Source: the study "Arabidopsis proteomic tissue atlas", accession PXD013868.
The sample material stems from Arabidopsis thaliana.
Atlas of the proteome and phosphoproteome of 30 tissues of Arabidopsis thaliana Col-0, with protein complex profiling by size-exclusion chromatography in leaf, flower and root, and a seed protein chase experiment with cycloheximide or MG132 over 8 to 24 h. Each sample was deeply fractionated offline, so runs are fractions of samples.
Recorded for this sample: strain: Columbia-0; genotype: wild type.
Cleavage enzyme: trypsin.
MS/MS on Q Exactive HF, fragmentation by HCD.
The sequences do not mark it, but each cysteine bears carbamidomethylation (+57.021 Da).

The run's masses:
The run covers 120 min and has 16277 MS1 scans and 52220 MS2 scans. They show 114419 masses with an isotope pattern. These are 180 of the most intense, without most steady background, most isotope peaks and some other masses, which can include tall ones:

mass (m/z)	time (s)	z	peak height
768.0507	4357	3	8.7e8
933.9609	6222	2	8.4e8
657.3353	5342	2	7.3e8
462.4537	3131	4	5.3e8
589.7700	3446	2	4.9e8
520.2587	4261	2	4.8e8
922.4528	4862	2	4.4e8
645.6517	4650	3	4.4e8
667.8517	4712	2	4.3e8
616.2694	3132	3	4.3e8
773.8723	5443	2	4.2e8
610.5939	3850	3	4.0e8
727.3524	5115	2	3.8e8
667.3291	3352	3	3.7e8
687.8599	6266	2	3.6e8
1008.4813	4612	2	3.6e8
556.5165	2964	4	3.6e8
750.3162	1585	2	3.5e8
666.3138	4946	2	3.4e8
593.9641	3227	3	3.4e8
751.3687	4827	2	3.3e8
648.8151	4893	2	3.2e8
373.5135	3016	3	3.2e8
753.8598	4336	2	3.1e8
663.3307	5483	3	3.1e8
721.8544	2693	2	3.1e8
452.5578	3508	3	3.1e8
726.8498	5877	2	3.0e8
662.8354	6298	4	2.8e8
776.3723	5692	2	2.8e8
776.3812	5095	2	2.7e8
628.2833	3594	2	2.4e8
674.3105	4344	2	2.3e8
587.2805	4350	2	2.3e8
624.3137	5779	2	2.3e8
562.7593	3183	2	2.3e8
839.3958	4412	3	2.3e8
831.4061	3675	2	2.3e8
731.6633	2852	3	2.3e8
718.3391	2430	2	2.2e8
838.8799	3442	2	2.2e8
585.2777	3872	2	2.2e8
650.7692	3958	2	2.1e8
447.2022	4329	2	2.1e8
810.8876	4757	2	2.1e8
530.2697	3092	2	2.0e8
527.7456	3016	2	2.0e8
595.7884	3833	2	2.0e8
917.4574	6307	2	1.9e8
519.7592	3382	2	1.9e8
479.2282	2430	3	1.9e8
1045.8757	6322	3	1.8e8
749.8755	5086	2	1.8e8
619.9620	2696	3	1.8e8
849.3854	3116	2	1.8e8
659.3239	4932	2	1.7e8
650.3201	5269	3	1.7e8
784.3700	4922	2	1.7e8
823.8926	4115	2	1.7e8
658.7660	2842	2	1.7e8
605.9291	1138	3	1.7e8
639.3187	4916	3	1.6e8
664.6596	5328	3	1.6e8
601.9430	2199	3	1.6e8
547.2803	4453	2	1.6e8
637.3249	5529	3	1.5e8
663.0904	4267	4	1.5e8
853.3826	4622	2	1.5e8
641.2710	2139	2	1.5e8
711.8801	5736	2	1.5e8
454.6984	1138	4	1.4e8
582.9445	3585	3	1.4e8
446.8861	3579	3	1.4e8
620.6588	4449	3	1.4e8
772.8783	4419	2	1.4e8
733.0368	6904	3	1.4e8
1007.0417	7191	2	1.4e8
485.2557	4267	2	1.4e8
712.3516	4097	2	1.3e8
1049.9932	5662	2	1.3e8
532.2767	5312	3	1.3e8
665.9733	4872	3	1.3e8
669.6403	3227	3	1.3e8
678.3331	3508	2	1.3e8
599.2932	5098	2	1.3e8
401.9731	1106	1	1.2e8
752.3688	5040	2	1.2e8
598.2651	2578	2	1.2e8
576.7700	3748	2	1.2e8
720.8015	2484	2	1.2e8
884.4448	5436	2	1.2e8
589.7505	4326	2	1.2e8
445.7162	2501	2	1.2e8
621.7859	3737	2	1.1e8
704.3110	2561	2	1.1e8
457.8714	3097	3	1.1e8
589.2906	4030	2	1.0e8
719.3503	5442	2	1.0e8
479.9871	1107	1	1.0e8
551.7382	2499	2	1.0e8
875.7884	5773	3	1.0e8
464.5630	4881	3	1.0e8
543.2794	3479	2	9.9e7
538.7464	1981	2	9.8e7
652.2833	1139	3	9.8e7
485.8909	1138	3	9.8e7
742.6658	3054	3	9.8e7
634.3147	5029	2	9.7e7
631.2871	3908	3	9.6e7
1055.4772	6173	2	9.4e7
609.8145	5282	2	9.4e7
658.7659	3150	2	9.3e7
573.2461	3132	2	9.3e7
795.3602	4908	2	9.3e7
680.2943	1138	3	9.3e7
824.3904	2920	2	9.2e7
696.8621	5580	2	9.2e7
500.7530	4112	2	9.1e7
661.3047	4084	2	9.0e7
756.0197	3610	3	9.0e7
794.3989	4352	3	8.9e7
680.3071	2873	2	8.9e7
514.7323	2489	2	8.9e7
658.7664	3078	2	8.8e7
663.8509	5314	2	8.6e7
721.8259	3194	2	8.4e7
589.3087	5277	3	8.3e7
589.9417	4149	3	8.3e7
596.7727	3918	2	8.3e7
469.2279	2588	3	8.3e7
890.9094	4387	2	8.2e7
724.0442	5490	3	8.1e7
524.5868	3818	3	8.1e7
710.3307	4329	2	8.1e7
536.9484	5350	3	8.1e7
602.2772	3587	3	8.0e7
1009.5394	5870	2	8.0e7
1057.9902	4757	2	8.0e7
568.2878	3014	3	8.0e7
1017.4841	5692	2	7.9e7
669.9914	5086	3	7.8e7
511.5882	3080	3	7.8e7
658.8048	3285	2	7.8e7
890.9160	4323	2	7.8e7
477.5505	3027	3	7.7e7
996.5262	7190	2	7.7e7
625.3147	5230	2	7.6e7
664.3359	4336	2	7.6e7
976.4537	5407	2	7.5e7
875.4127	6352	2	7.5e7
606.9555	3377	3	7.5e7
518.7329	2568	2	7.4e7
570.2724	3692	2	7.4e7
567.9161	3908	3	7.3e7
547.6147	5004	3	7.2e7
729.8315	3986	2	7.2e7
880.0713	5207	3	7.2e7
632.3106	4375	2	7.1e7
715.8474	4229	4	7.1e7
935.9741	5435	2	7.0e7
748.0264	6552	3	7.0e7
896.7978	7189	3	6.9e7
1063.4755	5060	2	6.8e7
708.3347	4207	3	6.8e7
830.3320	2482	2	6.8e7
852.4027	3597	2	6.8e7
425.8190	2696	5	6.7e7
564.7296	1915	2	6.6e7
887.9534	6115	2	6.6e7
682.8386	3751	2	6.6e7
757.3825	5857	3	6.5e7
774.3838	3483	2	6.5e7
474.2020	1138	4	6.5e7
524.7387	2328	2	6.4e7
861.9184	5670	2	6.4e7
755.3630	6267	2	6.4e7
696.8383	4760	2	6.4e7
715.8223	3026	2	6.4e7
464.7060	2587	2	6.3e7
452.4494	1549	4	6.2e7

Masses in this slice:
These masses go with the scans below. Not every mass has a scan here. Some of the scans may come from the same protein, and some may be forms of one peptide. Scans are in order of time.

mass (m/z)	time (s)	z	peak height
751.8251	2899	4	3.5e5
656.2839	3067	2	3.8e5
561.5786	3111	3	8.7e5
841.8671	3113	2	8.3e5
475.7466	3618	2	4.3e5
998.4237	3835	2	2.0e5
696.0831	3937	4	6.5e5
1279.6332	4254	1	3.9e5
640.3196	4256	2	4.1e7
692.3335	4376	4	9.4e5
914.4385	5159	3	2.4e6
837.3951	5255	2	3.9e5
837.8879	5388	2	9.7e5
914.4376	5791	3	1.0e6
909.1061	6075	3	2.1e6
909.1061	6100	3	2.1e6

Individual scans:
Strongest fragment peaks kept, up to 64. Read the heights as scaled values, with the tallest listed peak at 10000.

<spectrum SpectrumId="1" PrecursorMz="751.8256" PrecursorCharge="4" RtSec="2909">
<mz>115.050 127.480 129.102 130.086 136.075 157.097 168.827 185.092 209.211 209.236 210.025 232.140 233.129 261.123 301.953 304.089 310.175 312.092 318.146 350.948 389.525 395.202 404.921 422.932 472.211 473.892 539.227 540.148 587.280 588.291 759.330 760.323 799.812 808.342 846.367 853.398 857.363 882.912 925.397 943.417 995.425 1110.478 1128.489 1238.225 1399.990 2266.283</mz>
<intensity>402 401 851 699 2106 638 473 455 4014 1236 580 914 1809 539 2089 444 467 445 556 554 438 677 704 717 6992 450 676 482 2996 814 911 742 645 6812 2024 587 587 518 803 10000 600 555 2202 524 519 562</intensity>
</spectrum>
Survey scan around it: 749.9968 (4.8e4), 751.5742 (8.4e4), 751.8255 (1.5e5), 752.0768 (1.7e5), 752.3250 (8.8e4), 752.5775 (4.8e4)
Peak identities: 310.175 is y2, 587.280 is y5, 759.330 is y7, 846.367 is y8, 943.417 is y9, 472.211 is y9 2+, 1128.489 is y12, 185.092 is b2, 1110.478 is b9, 808.342 is b13 2+, 539.227 is b13 3+, 995.425 is b17 2+, 129.102 is y1-H2O, 130.086 is y1-NH3, 925.397 is y9-H2O, 857.363 is y17-NH3 2+, 799.812 is b13-NH3 2+, 157.097 is a2, 115.050 is int(GG), 233.129 is int(PY-CO), 261.123 is int(PY), 318.146 is int(PYG), 136.075 is imm(Y)
Peptide: SPQVNHM[+15.9949]HYYNNNPYGGAPSGN[+0.9840]GGYYK picked at isotope +1 (90%)

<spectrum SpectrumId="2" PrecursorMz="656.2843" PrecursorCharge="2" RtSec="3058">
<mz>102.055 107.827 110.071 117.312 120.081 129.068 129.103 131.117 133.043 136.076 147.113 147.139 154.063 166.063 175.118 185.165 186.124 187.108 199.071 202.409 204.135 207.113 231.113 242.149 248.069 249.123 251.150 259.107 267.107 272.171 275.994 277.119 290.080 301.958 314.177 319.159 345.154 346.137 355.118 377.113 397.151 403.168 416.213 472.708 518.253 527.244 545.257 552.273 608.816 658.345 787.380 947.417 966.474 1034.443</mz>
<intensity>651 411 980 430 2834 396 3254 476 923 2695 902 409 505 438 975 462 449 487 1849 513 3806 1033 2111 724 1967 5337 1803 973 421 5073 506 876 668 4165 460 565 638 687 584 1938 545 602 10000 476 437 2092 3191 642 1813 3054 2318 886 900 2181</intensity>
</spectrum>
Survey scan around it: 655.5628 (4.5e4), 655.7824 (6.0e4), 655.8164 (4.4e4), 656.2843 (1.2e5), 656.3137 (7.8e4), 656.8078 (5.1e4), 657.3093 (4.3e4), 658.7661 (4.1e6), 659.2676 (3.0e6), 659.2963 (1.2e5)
Peak identities: 147.113 is y1, 204.135 is y2, 319.159 is y3, 416.213 is y4, 545.257 is y5, 658.345 is y6, 787.380 is y7, 947.417 is y8, 1034.443 is y9, 277.119 is b2, 129.103 is y1-H2O, 186.124 is y2-H2O, 187.108 is y2-NH3, 527.244 is y5-H2O, 259.107 is b2-H2O, 346.137 is b3-H2O, 102.055 is a1, 249.123 is a2, 248.069 is int(SC), 290.080 is int(CE), 377.113 is int(SCE), 120.081 is imm(F), 133.043 is imm(C(cam))
Peptide: EFSCEIEPDGK picked at isotope +1 (99%)

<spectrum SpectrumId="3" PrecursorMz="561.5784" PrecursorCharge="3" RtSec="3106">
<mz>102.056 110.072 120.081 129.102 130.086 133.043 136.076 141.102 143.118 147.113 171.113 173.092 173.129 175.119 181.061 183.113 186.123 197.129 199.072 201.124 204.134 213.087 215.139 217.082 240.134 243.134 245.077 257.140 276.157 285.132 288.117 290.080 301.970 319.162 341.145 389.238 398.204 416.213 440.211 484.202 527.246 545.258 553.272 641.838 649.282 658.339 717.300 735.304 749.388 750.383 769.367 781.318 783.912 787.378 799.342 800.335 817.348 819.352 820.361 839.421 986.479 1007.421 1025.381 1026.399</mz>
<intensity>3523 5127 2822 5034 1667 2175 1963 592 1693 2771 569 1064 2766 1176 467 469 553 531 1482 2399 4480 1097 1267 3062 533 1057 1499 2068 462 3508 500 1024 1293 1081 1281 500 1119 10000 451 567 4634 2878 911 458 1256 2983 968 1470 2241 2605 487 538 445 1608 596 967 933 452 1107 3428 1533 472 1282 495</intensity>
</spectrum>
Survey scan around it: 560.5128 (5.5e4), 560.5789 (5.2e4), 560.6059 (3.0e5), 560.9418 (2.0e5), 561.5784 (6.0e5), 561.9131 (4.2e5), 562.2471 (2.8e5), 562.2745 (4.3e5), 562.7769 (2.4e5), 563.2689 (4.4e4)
Peak identities: 147.113 is y1, 204.134 is y2, 319.162 is y3, 416.213 is y4, 545.258 is y5, 658.339 is y6, 787.378 is y7, 245.077 is b2, 649.282 is b5, 1025.381 is b8, 129.102 is y1-H2O, 130.086 is y1-NH3, 186.123 is y2-H2O, 398.204 is y4-H2O, 527.246 is y5-H2O, 769.367 is y7-H2O, 484.202 is b4-H2O, 217.082 is a2, 213.087 is int(PD), 215.139 is int(EI-CO), 243.134 is int(EI), 290.080 is int(CE), 102.056 is imm(E), 120.081 is imm(F), 133.043 is imm(C(cam))
Peptide: DEKEFSCEIEPDGK (99%)

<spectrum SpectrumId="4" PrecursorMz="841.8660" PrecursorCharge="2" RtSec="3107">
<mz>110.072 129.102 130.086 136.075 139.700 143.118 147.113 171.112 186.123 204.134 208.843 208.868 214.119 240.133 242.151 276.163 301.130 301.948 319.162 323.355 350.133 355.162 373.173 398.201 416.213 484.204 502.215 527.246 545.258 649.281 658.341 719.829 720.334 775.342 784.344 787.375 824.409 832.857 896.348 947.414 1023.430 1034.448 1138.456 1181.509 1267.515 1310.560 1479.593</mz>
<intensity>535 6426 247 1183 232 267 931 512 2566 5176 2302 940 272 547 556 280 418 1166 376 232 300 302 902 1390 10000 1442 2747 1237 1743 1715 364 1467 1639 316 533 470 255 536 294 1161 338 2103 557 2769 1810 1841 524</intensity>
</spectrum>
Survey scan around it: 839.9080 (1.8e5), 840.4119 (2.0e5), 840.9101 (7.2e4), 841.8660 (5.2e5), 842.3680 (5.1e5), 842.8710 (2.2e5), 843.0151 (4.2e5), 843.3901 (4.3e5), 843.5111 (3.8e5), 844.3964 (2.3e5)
Same neutral mass as scan 3, at another charge and at about the same time. Shared peaks include that scan's b5, y1, y2, y3, y4, y5, y6 and y7.
Peak identities: 147.113 is y1, 204.134 is y2, 319.162 is y3, 416.213 is y4, 545.258 is y5, 658.341 is y6, 787.375 is y7, 947.414 is y8, 1034.448 is y9, 1181.509 is y10, 1310.560 is y11, 719.829 is y12 2+, 784.344 is y13 2+, 373.173 is b3, 502.215 is b4, 649.281 is b5, 896.348 is b7, 1267.515 is b10, 1479.593 is b12, 129.102 is y1-H2O, 130.086 is y1-NH3, 186.123 is y2-H2O, 398.201 is y4-H2O, 527.246 is y5-H2O, 775.342 is y13-H2O 2+, 355.162 is b3-H2O, 484.204 is b4-H2O, 832.857 is precursor-H2O 2+, 720.334 is y12 2+ 13C
Peptide: DEKEFSCEIEPDGK (99%)

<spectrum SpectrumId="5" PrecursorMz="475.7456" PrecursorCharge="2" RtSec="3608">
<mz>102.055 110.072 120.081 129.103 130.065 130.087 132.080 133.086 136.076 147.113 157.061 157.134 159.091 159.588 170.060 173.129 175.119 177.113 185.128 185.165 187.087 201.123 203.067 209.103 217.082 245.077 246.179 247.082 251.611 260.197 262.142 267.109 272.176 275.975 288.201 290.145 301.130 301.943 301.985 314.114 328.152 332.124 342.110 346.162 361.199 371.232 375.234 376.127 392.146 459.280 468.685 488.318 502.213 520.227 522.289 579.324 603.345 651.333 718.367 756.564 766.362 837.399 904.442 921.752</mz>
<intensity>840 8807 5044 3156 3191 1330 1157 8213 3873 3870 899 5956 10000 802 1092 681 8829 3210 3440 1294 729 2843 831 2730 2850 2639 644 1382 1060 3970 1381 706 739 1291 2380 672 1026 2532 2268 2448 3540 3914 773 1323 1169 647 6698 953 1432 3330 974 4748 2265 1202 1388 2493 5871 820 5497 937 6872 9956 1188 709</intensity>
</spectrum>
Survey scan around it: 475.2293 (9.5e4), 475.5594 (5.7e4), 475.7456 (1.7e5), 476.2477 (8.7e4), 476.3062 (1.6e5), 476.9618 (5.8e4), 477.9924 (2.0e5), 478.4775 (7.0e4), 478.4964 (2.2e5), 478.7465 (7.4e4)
Peak identities: 147.113 is y1, 262.142 is y2, 522.289 is y4, 651.333 is y5, 766.362 is y6, 837.399 is y7, 185.128 is b2, 129.103 is y1-H2O, 130.087 is y1-NH3, 157.134 is a2, 392.146 is int(DEF), 102.055 is imm(E), 120.081 is imm(F)
Peptide: IADEFLDK (99%)

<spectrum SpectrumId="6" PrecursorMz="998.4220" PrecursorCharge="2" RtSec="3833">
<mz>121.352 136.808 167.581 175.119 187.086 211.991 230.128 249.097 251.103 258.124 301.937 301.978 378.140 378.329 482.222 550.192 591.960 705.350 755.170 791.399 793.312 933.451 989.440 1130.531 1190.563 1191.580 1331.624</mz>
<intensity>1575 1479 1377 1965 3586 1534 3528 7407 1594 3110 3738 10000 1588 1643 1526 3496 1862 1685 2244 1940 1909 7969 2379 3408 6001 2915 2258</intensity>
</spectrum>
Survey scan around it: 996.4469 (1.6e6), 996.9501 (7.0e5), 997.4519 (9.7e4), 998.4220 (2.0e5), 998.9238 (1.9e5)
Peak identities: no ion series assigned
Peptide: none found

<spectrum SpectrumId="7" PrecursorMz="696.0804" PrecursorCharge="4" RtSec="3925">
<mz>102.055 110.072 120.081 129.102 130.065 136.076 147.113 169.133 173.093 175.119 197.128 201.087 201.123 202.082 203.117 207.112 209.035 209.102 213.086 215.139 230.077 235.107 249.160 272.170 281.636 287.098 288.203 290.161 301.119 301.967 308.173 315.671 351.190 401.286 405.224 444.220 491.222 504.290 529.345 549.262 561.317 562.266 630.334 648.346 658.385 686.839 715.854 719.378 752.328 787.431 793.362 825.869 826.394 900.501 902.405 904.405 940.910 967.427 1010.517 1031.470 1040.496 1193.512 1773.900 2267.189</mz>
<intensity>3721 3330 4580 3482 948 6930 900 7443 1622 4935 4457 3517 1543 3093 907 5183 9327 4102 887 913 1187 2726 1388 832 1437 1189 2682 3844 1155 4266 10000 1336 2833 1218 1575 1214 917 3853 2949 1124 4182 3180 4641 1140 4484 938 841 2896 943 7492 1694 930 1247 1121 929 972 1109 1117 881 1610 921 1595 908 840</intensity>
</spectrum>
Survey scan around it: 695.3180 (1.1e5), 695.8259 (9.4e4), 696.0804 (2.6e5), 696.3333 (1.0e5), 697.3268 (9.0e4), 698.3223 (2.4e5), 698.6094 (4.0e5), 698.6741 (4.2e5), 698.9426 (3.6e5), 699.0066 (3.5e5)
Peak identities: 175.119 is y1, 288.203 is y2, 401.286 is y3, 529.345 is y4, 658.385 is y5, 787.431 is y6, 900.501 is y7, 1031.470 is y16 2+, 209.102 is b2, 308.173 is b3, 405.224 is b4, 203.117 is b4 2+, 504.290 is b5, 561.317 is b6, 648.346 is b7, 719.378 is b8, 940.910 is b17 2+, 290.161 is b3-H2O, 630.334 is b7-H2O, 315.671 is b7-H2O 2+, 351.190 is b8-H2O 2+, 169.133 is int(VP-CO), 173.093 is int(AE-CO), 197.128 is int(VP), 201.087 is int(AE), 202.082 is int(ND-CO), 230.077 is int(ND), 102.055 is imm(E), 110.072 is imm(H), 136.076 is imm(Y)
Peptide: HAVPVGSAENNM[+15.9949]QHYNDIEEQIIR picked at isotope +1 (65%); alternatively HAVPVGSAENNM[+15.9949]QHYN[+0.9840]DIEEQIIR (10%); alternatively HAVPVGSAEN[+0.9840]NM[+15.9949]QHYNDIEEQIIR (5%); alternatively HAVPVGSAENN[+0.9840]M[+15.9949]QHYNDIEEQIIR (5%); alternatively other (15%)

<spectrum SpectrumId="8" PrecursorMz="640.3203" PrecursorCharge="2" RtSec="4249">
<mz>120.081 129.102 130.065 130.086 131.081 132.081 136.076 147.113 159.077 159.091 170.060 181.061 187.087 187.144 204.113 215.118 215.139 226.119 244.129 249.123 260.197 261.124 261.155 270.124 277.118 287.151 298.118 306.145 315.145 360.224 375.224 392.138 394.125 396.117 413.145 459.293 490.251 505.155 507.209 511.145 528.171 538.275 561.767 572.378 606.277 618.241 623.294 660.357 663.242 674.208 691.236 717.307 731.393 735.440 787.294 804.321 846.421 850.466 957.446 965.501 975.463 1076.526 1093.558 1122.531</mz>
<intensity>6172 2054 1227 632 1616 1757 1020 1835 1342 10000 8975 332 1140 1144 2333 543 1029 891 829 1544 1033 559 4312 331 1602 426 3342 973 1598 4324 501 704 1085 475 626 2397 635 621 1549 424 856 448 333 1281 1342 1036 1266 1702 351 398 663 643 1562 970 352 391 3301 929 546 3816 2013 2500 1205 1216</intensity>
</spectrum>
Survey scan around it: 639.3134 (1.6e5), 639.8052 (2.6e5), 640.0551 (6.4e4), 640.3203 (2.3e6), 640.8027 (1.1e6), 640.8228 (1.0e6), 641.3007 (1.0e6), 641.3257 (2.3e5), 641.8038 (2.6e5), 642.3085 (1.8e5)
Peak identities: 147.113 is y1, 261.155 is y2, 360.224 is y3, 459.293 is y4, 572.378 is y5, 735.440 is y6, 850.466 is y7, 965.501 is y8, 1093.558 is y9, 315.145 is b2, 129.102 is y1-H2O, 130.086 is y1-NH3, 244.129 is y2-NH3, 1076.526 is y9-NH3, 538.275 is y9-H2O 2+, 298.118 is b2-NH3, 413.145 is b3-NH3, 528.171 is b4-NH3, 691.236 is b5-NH3, 804.321 is b6-NH3, 287.151 is a2, 394.125 is int(DDY), 507.209 is int(DDYL), 136.076 is imm(Y), 159.091 is imm(W)
Peptide: WQDDYLVVNK (99%)

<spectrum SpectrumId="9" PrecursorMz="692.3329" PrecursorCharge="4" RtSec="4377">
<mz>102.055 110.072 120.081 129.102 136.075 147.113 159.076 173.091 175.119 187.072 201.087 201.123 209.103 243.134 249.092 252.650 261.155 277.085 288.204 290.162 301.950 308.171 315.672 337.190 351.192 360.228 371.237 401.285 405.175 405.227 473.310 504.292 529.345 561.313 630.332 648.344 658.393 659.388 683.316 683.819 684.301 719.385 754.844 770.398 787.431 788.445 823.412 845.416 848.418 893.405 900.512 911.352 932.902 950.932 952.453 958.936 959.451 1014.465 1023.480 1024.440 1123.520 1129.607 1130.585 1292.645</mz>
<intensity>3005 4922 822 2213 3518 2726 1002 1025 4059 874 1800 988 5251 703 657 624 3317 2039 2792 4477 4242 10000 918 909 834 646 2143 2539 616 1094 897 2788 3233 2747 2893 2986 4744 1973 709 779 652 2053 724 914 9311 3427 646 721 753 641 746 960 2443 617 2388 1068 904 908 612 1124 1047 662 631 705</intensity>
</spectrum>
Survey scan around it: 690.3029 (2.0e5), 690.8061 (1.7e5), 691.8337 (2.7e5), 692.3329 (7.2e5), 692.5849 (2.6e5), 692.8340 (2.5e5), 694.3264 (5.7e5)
Peak identities: 175.119 is y1, 288.204 is y2, 401.285 is y3, 529.345 is y4, 658.393 is y5, 787.431 is y6, 900.512 is y7, 1292.645 is y10, 958.936 is y15 2+, 1023.480 is y16 2+, 209.103 is b2, 308.171 is b3, 405.227 is b4, 504.292 is b5, 252.650 is b5 2+, 561.313 is b6, 648.344 is b7, 719.385 is b8, 848.418 is b9, 932.902 is b17 2+, 770.398 is y6-NH3, 893.405 is y14-NH3 2+, 1014.465 is y16-H2O 2+, 290.162 is b3-H2O, 630.332 is b7-H2O, 315.672 is b7-H2O 2+, 351.192 is b8-H2O 2+, 159.076 is int(SA), 173.091 is int(AE-CO), 201.087 is int(AE), 243.134 is int(IE), 102.055 is imm(E), 110.072 is imm(H), 136.075 is imm(Y)
Peptide: HAVPVGSAENNMQHYNDIEEQIIR picked at isotope +2 (95%)

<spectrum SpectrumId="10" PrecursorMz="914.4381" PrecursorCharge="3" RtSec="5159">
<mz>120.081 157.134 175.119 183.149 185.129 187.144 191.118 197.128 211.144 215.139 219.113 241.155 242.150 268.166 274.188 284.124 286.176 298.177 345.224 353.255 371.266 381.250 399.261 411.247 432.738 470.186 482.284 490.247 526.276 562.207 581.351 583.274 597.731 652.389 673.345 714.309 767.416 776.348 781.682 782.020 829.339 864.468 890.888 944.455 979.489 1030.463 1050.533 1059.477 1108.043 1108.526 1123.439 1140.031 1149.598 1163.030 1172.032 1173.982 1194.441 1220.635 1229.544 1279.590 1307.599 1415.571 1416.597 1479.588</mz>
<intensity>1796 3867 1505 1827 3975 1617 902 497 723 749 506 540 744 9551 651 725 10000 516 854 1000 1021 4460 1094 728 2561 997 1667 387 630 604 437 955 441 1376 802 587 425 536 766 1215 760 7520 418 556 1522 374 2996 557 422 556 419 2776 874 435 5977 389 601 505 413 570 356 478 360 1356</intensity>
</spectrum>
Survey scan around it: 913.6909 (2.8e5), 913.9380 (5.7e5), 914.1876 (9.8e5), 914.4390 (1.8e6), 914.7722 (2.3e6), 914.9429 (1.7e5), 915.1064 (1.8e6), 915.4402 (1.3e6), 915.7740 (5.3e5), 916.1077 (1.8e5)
Peak identities: 175.119 is y1, 274.188 is y2, 345.224 is y3, 482.284 is y4, 581.351 is y5, 652.389 is y6, 767.416 is y7, 864.468 is y8, 432.738 is y8 2+, 979.489 is y9, 490.247 is y9 2+, 1050.533 is y10, 1149.598 is y11, 1220.635 is y12, 1030.463 is y19 2+, 1172.032 is y22 2+, 185.129 is b2, 286.176 is b3, 399.261 is b4, 1140.031 is y22-CH4SO 2+, 1163.030 is y22-H2O 2+, 268.166 is b3-H2O, 381.250 is b4-H2O, 157.134 is a2, 371.266 is a4, 183.149 is int(LP-CO), 187.144 is int(IT-CO), 197.128 is int(IT-H2O), 211.144 is int(LP), 215.139 is int(IT), 242.150 is int(AVA), 284.124 is int(PGE), 470.186 is int(PGEGE), 583.274 is int(PGEGEI)
Peptide: AITLPGEGEIMDM[+15.9949]M[+15.9949]AVADPDAVHAVR (40%); alternatively AITLPGEGEIM[+15.9949]DMM[+15.9949]AVADPDAVHAVR (30%); alternatively AITLPGEGEIM[+15.9949]DM[+15.9949]MAVADPDAVHAVR (25%)

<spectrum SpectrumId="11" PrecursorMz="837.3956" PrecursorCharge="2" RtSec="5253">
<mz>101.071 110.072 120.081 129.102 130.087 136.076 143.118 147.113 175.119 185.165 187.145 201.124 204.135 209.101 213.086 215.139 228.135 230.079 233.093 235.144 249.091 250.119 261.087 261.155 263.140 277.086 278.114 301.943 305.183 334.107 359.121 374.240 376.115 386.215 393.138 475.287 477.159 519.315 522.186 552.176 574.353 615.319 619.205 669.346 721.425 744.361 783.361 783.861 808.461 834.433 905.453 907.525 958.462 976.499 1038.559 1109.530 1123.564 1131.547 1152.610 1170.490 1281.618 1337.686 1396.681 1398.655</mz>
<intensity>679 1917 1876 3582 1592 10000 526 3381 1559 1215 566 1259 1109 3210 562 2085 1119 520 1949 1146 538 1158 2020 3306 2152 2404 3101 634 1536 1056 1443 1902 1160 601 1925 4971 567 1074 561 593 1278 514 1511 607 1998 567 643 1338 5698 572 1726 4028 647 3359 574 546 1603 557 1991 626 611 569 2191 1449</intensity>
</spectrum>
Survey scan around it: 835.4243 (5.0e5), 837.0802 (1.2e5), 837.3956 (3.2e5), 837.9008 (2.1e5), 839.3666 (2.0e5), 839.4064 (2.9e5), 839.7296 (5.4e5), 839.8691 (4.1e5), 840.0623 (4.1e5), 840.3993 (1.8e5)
Peak identities: 147.113 is y1, 261.155 is y2, 374.240 is y3, 475.287 is y4, 574.353 is y5, 721.425 is y6, 808.461 is y7, 907.525 is y8, 1038.559 is y9, 1152.610 is y10, 1396.681 is y12, 278.114 is b2, 393.138 is b3, 522.186 is b4, 129.102 is y1-H2O, 130.087 is y1-NH3, 261.087 is b2-NH3, 376.115 is b3-NH3, 619.205 is b5-NH3, 250.119 is a2, 187.145 is int(TL-CO), 201.124 is int(VT), 215.139 is int(TL), 228.135 is int(LN), 230.079 is int(ND), 359.121 is int(NDE), 120.081 is imm(F), 136.076 is imm(Y)
Peptide: YNDENMVSFVTLNK (99%)

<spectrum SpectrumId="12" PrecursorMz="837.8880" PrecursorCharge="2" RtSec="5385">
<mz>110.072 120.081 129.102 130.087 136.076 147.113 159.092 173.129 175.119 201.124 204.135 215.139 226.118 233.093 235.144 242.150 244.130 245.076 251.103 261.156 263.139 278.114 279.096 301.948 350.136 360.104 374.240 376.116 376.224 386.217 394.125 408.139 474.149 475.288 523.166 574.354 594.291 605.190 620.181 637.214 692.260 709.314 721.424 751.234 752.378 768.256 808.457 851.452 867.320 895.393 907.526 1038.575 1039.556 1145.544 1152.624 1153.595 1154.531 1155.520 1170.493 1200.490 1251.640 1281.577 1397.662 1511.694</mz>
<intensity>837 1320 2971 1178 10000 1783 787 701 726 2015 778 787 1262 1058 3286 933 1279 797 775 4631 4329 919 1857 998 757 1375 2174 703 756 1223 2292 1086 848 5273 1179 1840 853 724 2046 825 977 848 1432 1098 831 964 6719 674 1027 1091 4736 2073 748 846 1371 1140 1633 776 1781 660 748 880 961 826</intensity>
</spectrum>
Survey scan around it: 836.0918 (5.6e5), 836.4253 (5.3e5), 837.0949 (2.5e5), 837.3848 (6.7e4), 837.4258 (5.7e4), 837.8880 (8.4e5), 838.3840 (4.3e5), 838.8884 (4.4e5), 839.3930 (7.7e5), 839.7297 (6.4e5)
Against scan 11, the neutral mass is about 0.98 Da heavier. Shared peaks include that scan's y2, y3, y4, y5, y6, y7, y8 and y9. Shifted by that mass: scan 11's b2 to 279.096, b3 to 394.125, b4 to 523.166.
Peak identities: 147.113 is y1, 261.156 is y2, 374.240 is y3, 475.288 is y4, 574.354 is y5, 721.424 is y6, 808.457 is y7, 907.526 is y8, 1038.575 is y9, 1511.694 is y13, 279.096 is b2, 394.125 is b3, 523.166 is b4, 637.214 is b5, 768.256 is b6, 867.320 is b7, 1200.490 is b10, 129.102 is y1-H2O, 130.087 is y1-NH3, 244.130 is y2-NH3, 376.116 is b3-H2O, 620.181 is b5-NH3, 251.103 is a2, 173.129 is int(VT-CO), 201.124 is int(VT), 215.139 is int(TL), 245.076 is int(DE), 360.104 is int(N[+0.9840]DE), 474.149 is int(N[+0.9840]DEN), 120.081 is imm(F), 136.076 is imm(Y)
Peptide: YN[+0.9840]DENMVSFVTLNK (95%)

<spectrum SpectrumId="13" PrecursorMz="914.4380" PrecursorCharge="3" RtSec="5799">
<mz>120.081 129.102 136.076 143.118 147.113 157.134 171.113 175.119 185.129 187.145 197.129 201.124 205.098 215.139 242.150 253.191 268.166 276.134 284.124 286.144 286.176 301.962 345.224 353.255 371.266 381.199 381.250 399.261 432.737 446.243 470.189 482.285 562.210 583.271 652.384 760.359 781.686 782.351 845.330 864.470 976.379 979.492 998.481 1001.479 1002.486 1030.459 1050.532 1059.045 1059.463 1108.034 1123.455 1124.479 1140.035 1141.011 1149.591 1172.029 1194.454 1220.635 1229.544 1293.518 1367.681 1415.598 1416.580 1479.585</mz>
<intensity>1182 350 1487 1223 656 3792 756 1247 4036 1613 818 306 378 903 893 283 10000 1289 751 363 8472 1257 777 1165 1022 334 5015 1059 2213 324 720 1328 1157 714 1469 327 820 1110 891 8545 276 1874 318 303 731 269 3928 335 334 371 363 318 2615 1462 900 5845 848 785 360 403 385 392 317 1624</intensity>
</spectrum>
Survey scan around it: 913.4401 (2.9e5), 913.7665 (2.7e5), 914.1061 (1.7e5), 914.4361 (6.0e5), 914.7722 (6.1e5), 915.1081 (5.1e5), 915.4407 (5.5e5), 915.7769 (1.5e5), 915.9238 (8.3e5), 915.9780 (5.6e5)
Peak identities: 175.119 is y1, 345.224 is y3, 482.285 is y4, 652.384 is y6, 864.470 is y8, 432.737 is y8 2+, 979.492 is y9, 1050.532 is y10, 1149.591 is y11, 1220.635 is y12, 1367.681 is y13, 1030.459 is y19 2+, 1172.029 is y22 2+, 185.129 is b2, 286.176 is b3, 399.261 is b4, 268.166 is b3-H2O, 381.250 is b4-H2O, 157.134 is a2, 371.266 is a4, 143.118 is int(AV-CO), 171.113 is int(AV), 187.145 is int(IT-CO), 197.129 is int(IT-H2O), 215.139 is int(IT), 242.150 is int(AVA), 284.124 is int(PGE), 470.189 is int(PGEGE), 583.271 is int(PGEGEI)
Peptide: AITLPGEGEIM[+15.9949]DMM[+15.9949]AVADPDAVHAVR (50%); alternatively AITLPGEGEIMDM[+15.9949]M[+15.9949]AVADPDAVHAVR (35%); alternatively AITLPGEGEIM[+15.9949]DM[+15.9949]MAVADPDAVHAVR (10%)

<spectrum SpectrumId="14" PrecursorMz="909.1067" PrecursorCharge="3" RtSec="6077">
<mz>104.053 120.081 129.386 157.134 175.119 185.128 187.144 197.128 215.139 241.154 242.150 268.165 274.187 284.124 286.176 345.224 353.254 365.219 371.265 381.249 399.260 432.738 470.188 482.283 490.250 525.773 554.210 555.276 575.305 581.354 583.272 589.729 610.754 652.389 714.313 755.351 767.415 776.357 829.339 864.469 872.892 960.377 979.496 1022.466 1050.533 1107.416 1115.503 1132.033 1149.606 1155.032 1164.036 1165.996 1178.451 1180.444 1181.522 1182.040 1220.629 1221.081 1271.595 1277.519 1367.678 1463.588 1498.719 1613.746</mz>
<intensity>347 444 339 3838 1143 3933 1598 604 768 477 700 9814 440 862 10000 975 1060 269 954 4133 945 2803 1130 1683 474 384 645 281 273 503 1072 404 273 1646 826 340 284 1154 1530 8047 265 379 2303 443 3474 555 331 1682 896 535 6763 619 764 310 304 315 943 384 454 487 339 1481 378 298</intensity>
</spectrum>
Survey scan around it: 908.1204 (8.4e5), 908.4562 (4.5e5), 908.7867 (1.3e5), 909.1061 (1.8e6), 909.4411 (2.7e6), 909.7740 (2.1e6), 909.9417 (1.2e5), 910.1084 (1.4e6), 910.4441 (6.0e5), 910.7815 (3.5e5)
Peak identities: 175.119 is y1, 274.187 is y2, 345.224 is y3, 482.283 is y4, 581.354 is y5, 652.389 is y6, 767.415 is y7, 864.469 is y8, 432.738 is y8 2+, 979.496 is y9, 490.250 is y9 2+, 1050.533 is y10, 525.773 is y10 2+, 1149.606 is y11, 575.305 is y11 2+, 1220.629 is y12, 1367.678 is y13, 1498.719 is y14, 1613.746 is y15, 872.892 is y16 2+, 1022.466 is y19 2+, 1115.503 is y21 2+, 1164.036 is y22 2+, 185.128 is b2, 286.176 is b3, 399.260 is b4, 1132.033 is y22-CH4SO 2+, 1155.032 is y22-H2O 2+, 268.165 is b3-H2O, 381.249 is b4-H2O, 1182.040 is b23-H2O 2+, 157.134 is a2, 371.265 is a4, 187.144 is int(IT-CO), 197.128 is int(IT-H2O), 215.139 is int(IT), 242.150 is int(AVA), 284.124 is int(PGE), 470.188 is int(PGEGE), 583.272 is int(PGEGEI), 104.053 is imm(M)
Peptide: AITLPGEGEIMDMM[+15.9949]AVADPDAVHAVR (90%); alternatively AITLPGEGEIMDM[+15.9949]MAVADPDAVHAVR (10%)

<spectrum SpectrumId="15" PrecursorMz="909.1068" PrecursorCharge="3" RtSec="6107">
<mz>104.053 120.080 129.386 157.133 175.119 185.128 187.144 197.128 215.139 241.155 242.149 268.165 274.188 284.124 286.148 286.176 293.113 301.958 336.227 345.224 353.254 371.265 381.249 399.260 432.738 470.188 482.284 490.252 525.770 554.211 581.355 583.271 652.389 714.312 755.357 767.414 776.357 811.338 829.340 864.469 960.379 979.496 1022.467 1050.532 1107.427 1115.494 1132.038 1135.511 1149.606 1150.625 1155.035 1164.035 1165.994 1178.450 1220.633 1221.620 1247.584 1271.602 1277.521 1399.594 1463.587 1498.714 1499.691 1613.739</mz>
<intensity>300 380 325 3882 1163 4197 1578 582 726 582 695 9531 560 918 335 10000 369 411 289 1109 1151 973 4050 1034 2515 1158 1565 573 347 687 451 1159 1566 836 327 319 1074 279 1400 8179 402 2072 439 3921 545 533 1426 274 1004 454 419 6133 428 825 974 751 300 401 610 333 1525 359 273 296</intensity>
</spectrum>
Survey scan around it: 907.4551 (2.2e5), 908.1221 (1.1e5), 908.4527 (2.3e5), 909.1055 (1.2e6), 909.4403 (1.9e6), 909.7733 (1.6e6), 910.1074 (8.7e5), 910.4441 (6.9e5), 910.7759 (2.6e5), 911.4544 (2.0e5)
The same precursor as scan 14. The peaks in common include that scan's y10 2+, y11, y12, y14, y15, y19 2+, y21 2+ and y22 2+.
Peak identities: 175.119 is y1, 274.188 is y2, 345.224 is y3, 482.284 is y4, 581.355 is y5, 652.389 is y6, 767.414 is y7, 864.469 is y8, 432.738 is y8 2+, 979.496 is y9, 490.252 is y9 2+, 1050.532 is y10, 525.770 is y10 2+, 1149.606 is y11, 1220.633 is y12, 1498.714 is y14, 1613.739 is y15, 1022.467 is y19 2+, 1115.494 is y21 2+, 1164.035 is y22 2+, 185.128 is b2, 286.176 is b3, 399.260 is b4, 268.165 is b3-H2O, 381.249 is b4-H2O, 157.133 is a2, 371.265 is a4, 187.144 is int(IT-CO), 197.128 is int(IT-H2O), 215.139 is int(IT), 242.149 is int(AVA), 284.124 is int(PGE), 470.188 is int(PGEGE), 583.271 is int(PGEGEI), 104.053 is imm(M)
Peptide: AITLPGEGEIMDMM[+15.9949]AVADPDAVHAVR (60%); alternatively AITLPGEGEIMDM[+15.9949]MAVADPDAVHAVR (40%)

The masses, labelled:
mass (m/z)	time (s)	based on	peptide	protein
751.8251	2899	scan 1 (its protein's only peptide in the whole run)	SPQVNHM[+15.9949]HYYNNNPYGGAPSGN[+0.9840]GGYYK picked at isotope +1	PERK5 (rests on one peptide)
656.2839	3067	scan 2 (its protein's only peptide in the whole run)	EFSCEIEPDGK picked at isotope +1	ACD22.3 (rests on one peptide)
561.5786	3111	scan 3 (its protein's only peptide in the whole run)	DEKEFSCEIEPDGK	ACD22.3 (rests on one peptide)
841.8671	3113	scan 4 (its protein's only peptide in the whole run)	DEKEFSCEIEPDGK	ACD22.3 (rests on one peptide)
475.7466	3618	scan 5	IADEFLDK	ALDH10A9
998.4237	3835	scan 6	unknown	-
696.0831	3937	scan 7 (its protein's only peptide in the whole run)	HAVPVGSAENNM[+15.9949]QHYNDIEEQIIR picked at isotope +1 (modification uncertain)	PUX13 (rests on one peptide)
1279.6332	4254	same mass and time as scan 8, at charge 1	WQDDYLVVNK	MPA1
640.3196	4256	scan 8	WQDDYLVVNK	MPA1
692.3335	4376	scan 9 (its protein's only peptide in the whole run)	HAVPVGSAENNMQHYNDIEEQIIR picked at isotope +2	PUX13 (rests on one peptide)
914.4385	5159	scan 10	AITLPGEGEIMDM[+15.9949]M[+15.9949]AVADPDAVHAVR (site uncertain)	MPA1
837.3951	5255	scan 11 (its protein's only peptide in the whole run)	YNDENMVSFVTLNK	At1g09640 (or a close relative) (rests on one peptide)
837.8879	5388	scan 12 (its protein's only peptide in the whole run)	YN[+0.9840]DENMVSFVTLNK	At1g09640 (or a close relative) (rests on one peptide)
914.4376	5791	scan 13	AITLPGEGEIM[+15.9949]DMM[+15.9949]AVADPDAVHAVR (site uncertain)	MPA1
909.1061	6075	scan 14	AITLPGEGEIMDMM[+15.9949]AVADPDAVHAVR (site uncertain)	MPA1
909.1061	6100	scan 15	AITLPGEGEIMDMM[+15.9949]AVADPDAVHAVR (site uncertain)	MPA1

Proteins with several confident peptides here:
- Scans 2, 3 and 4: 2 peptides of Alpha-crystallin domain-containing protein 22.3 (ACD22.3, Q84K79). These scans cover residues 123-136 of its 206 residues.
- Scans 8, 10, 13, 14 and 15: 2 peptides of Puromycin-sensitive aminopeptidase (MPA1, Q8H0S9). These scans cover residues 628-653 and 752-761 of its 883 residues.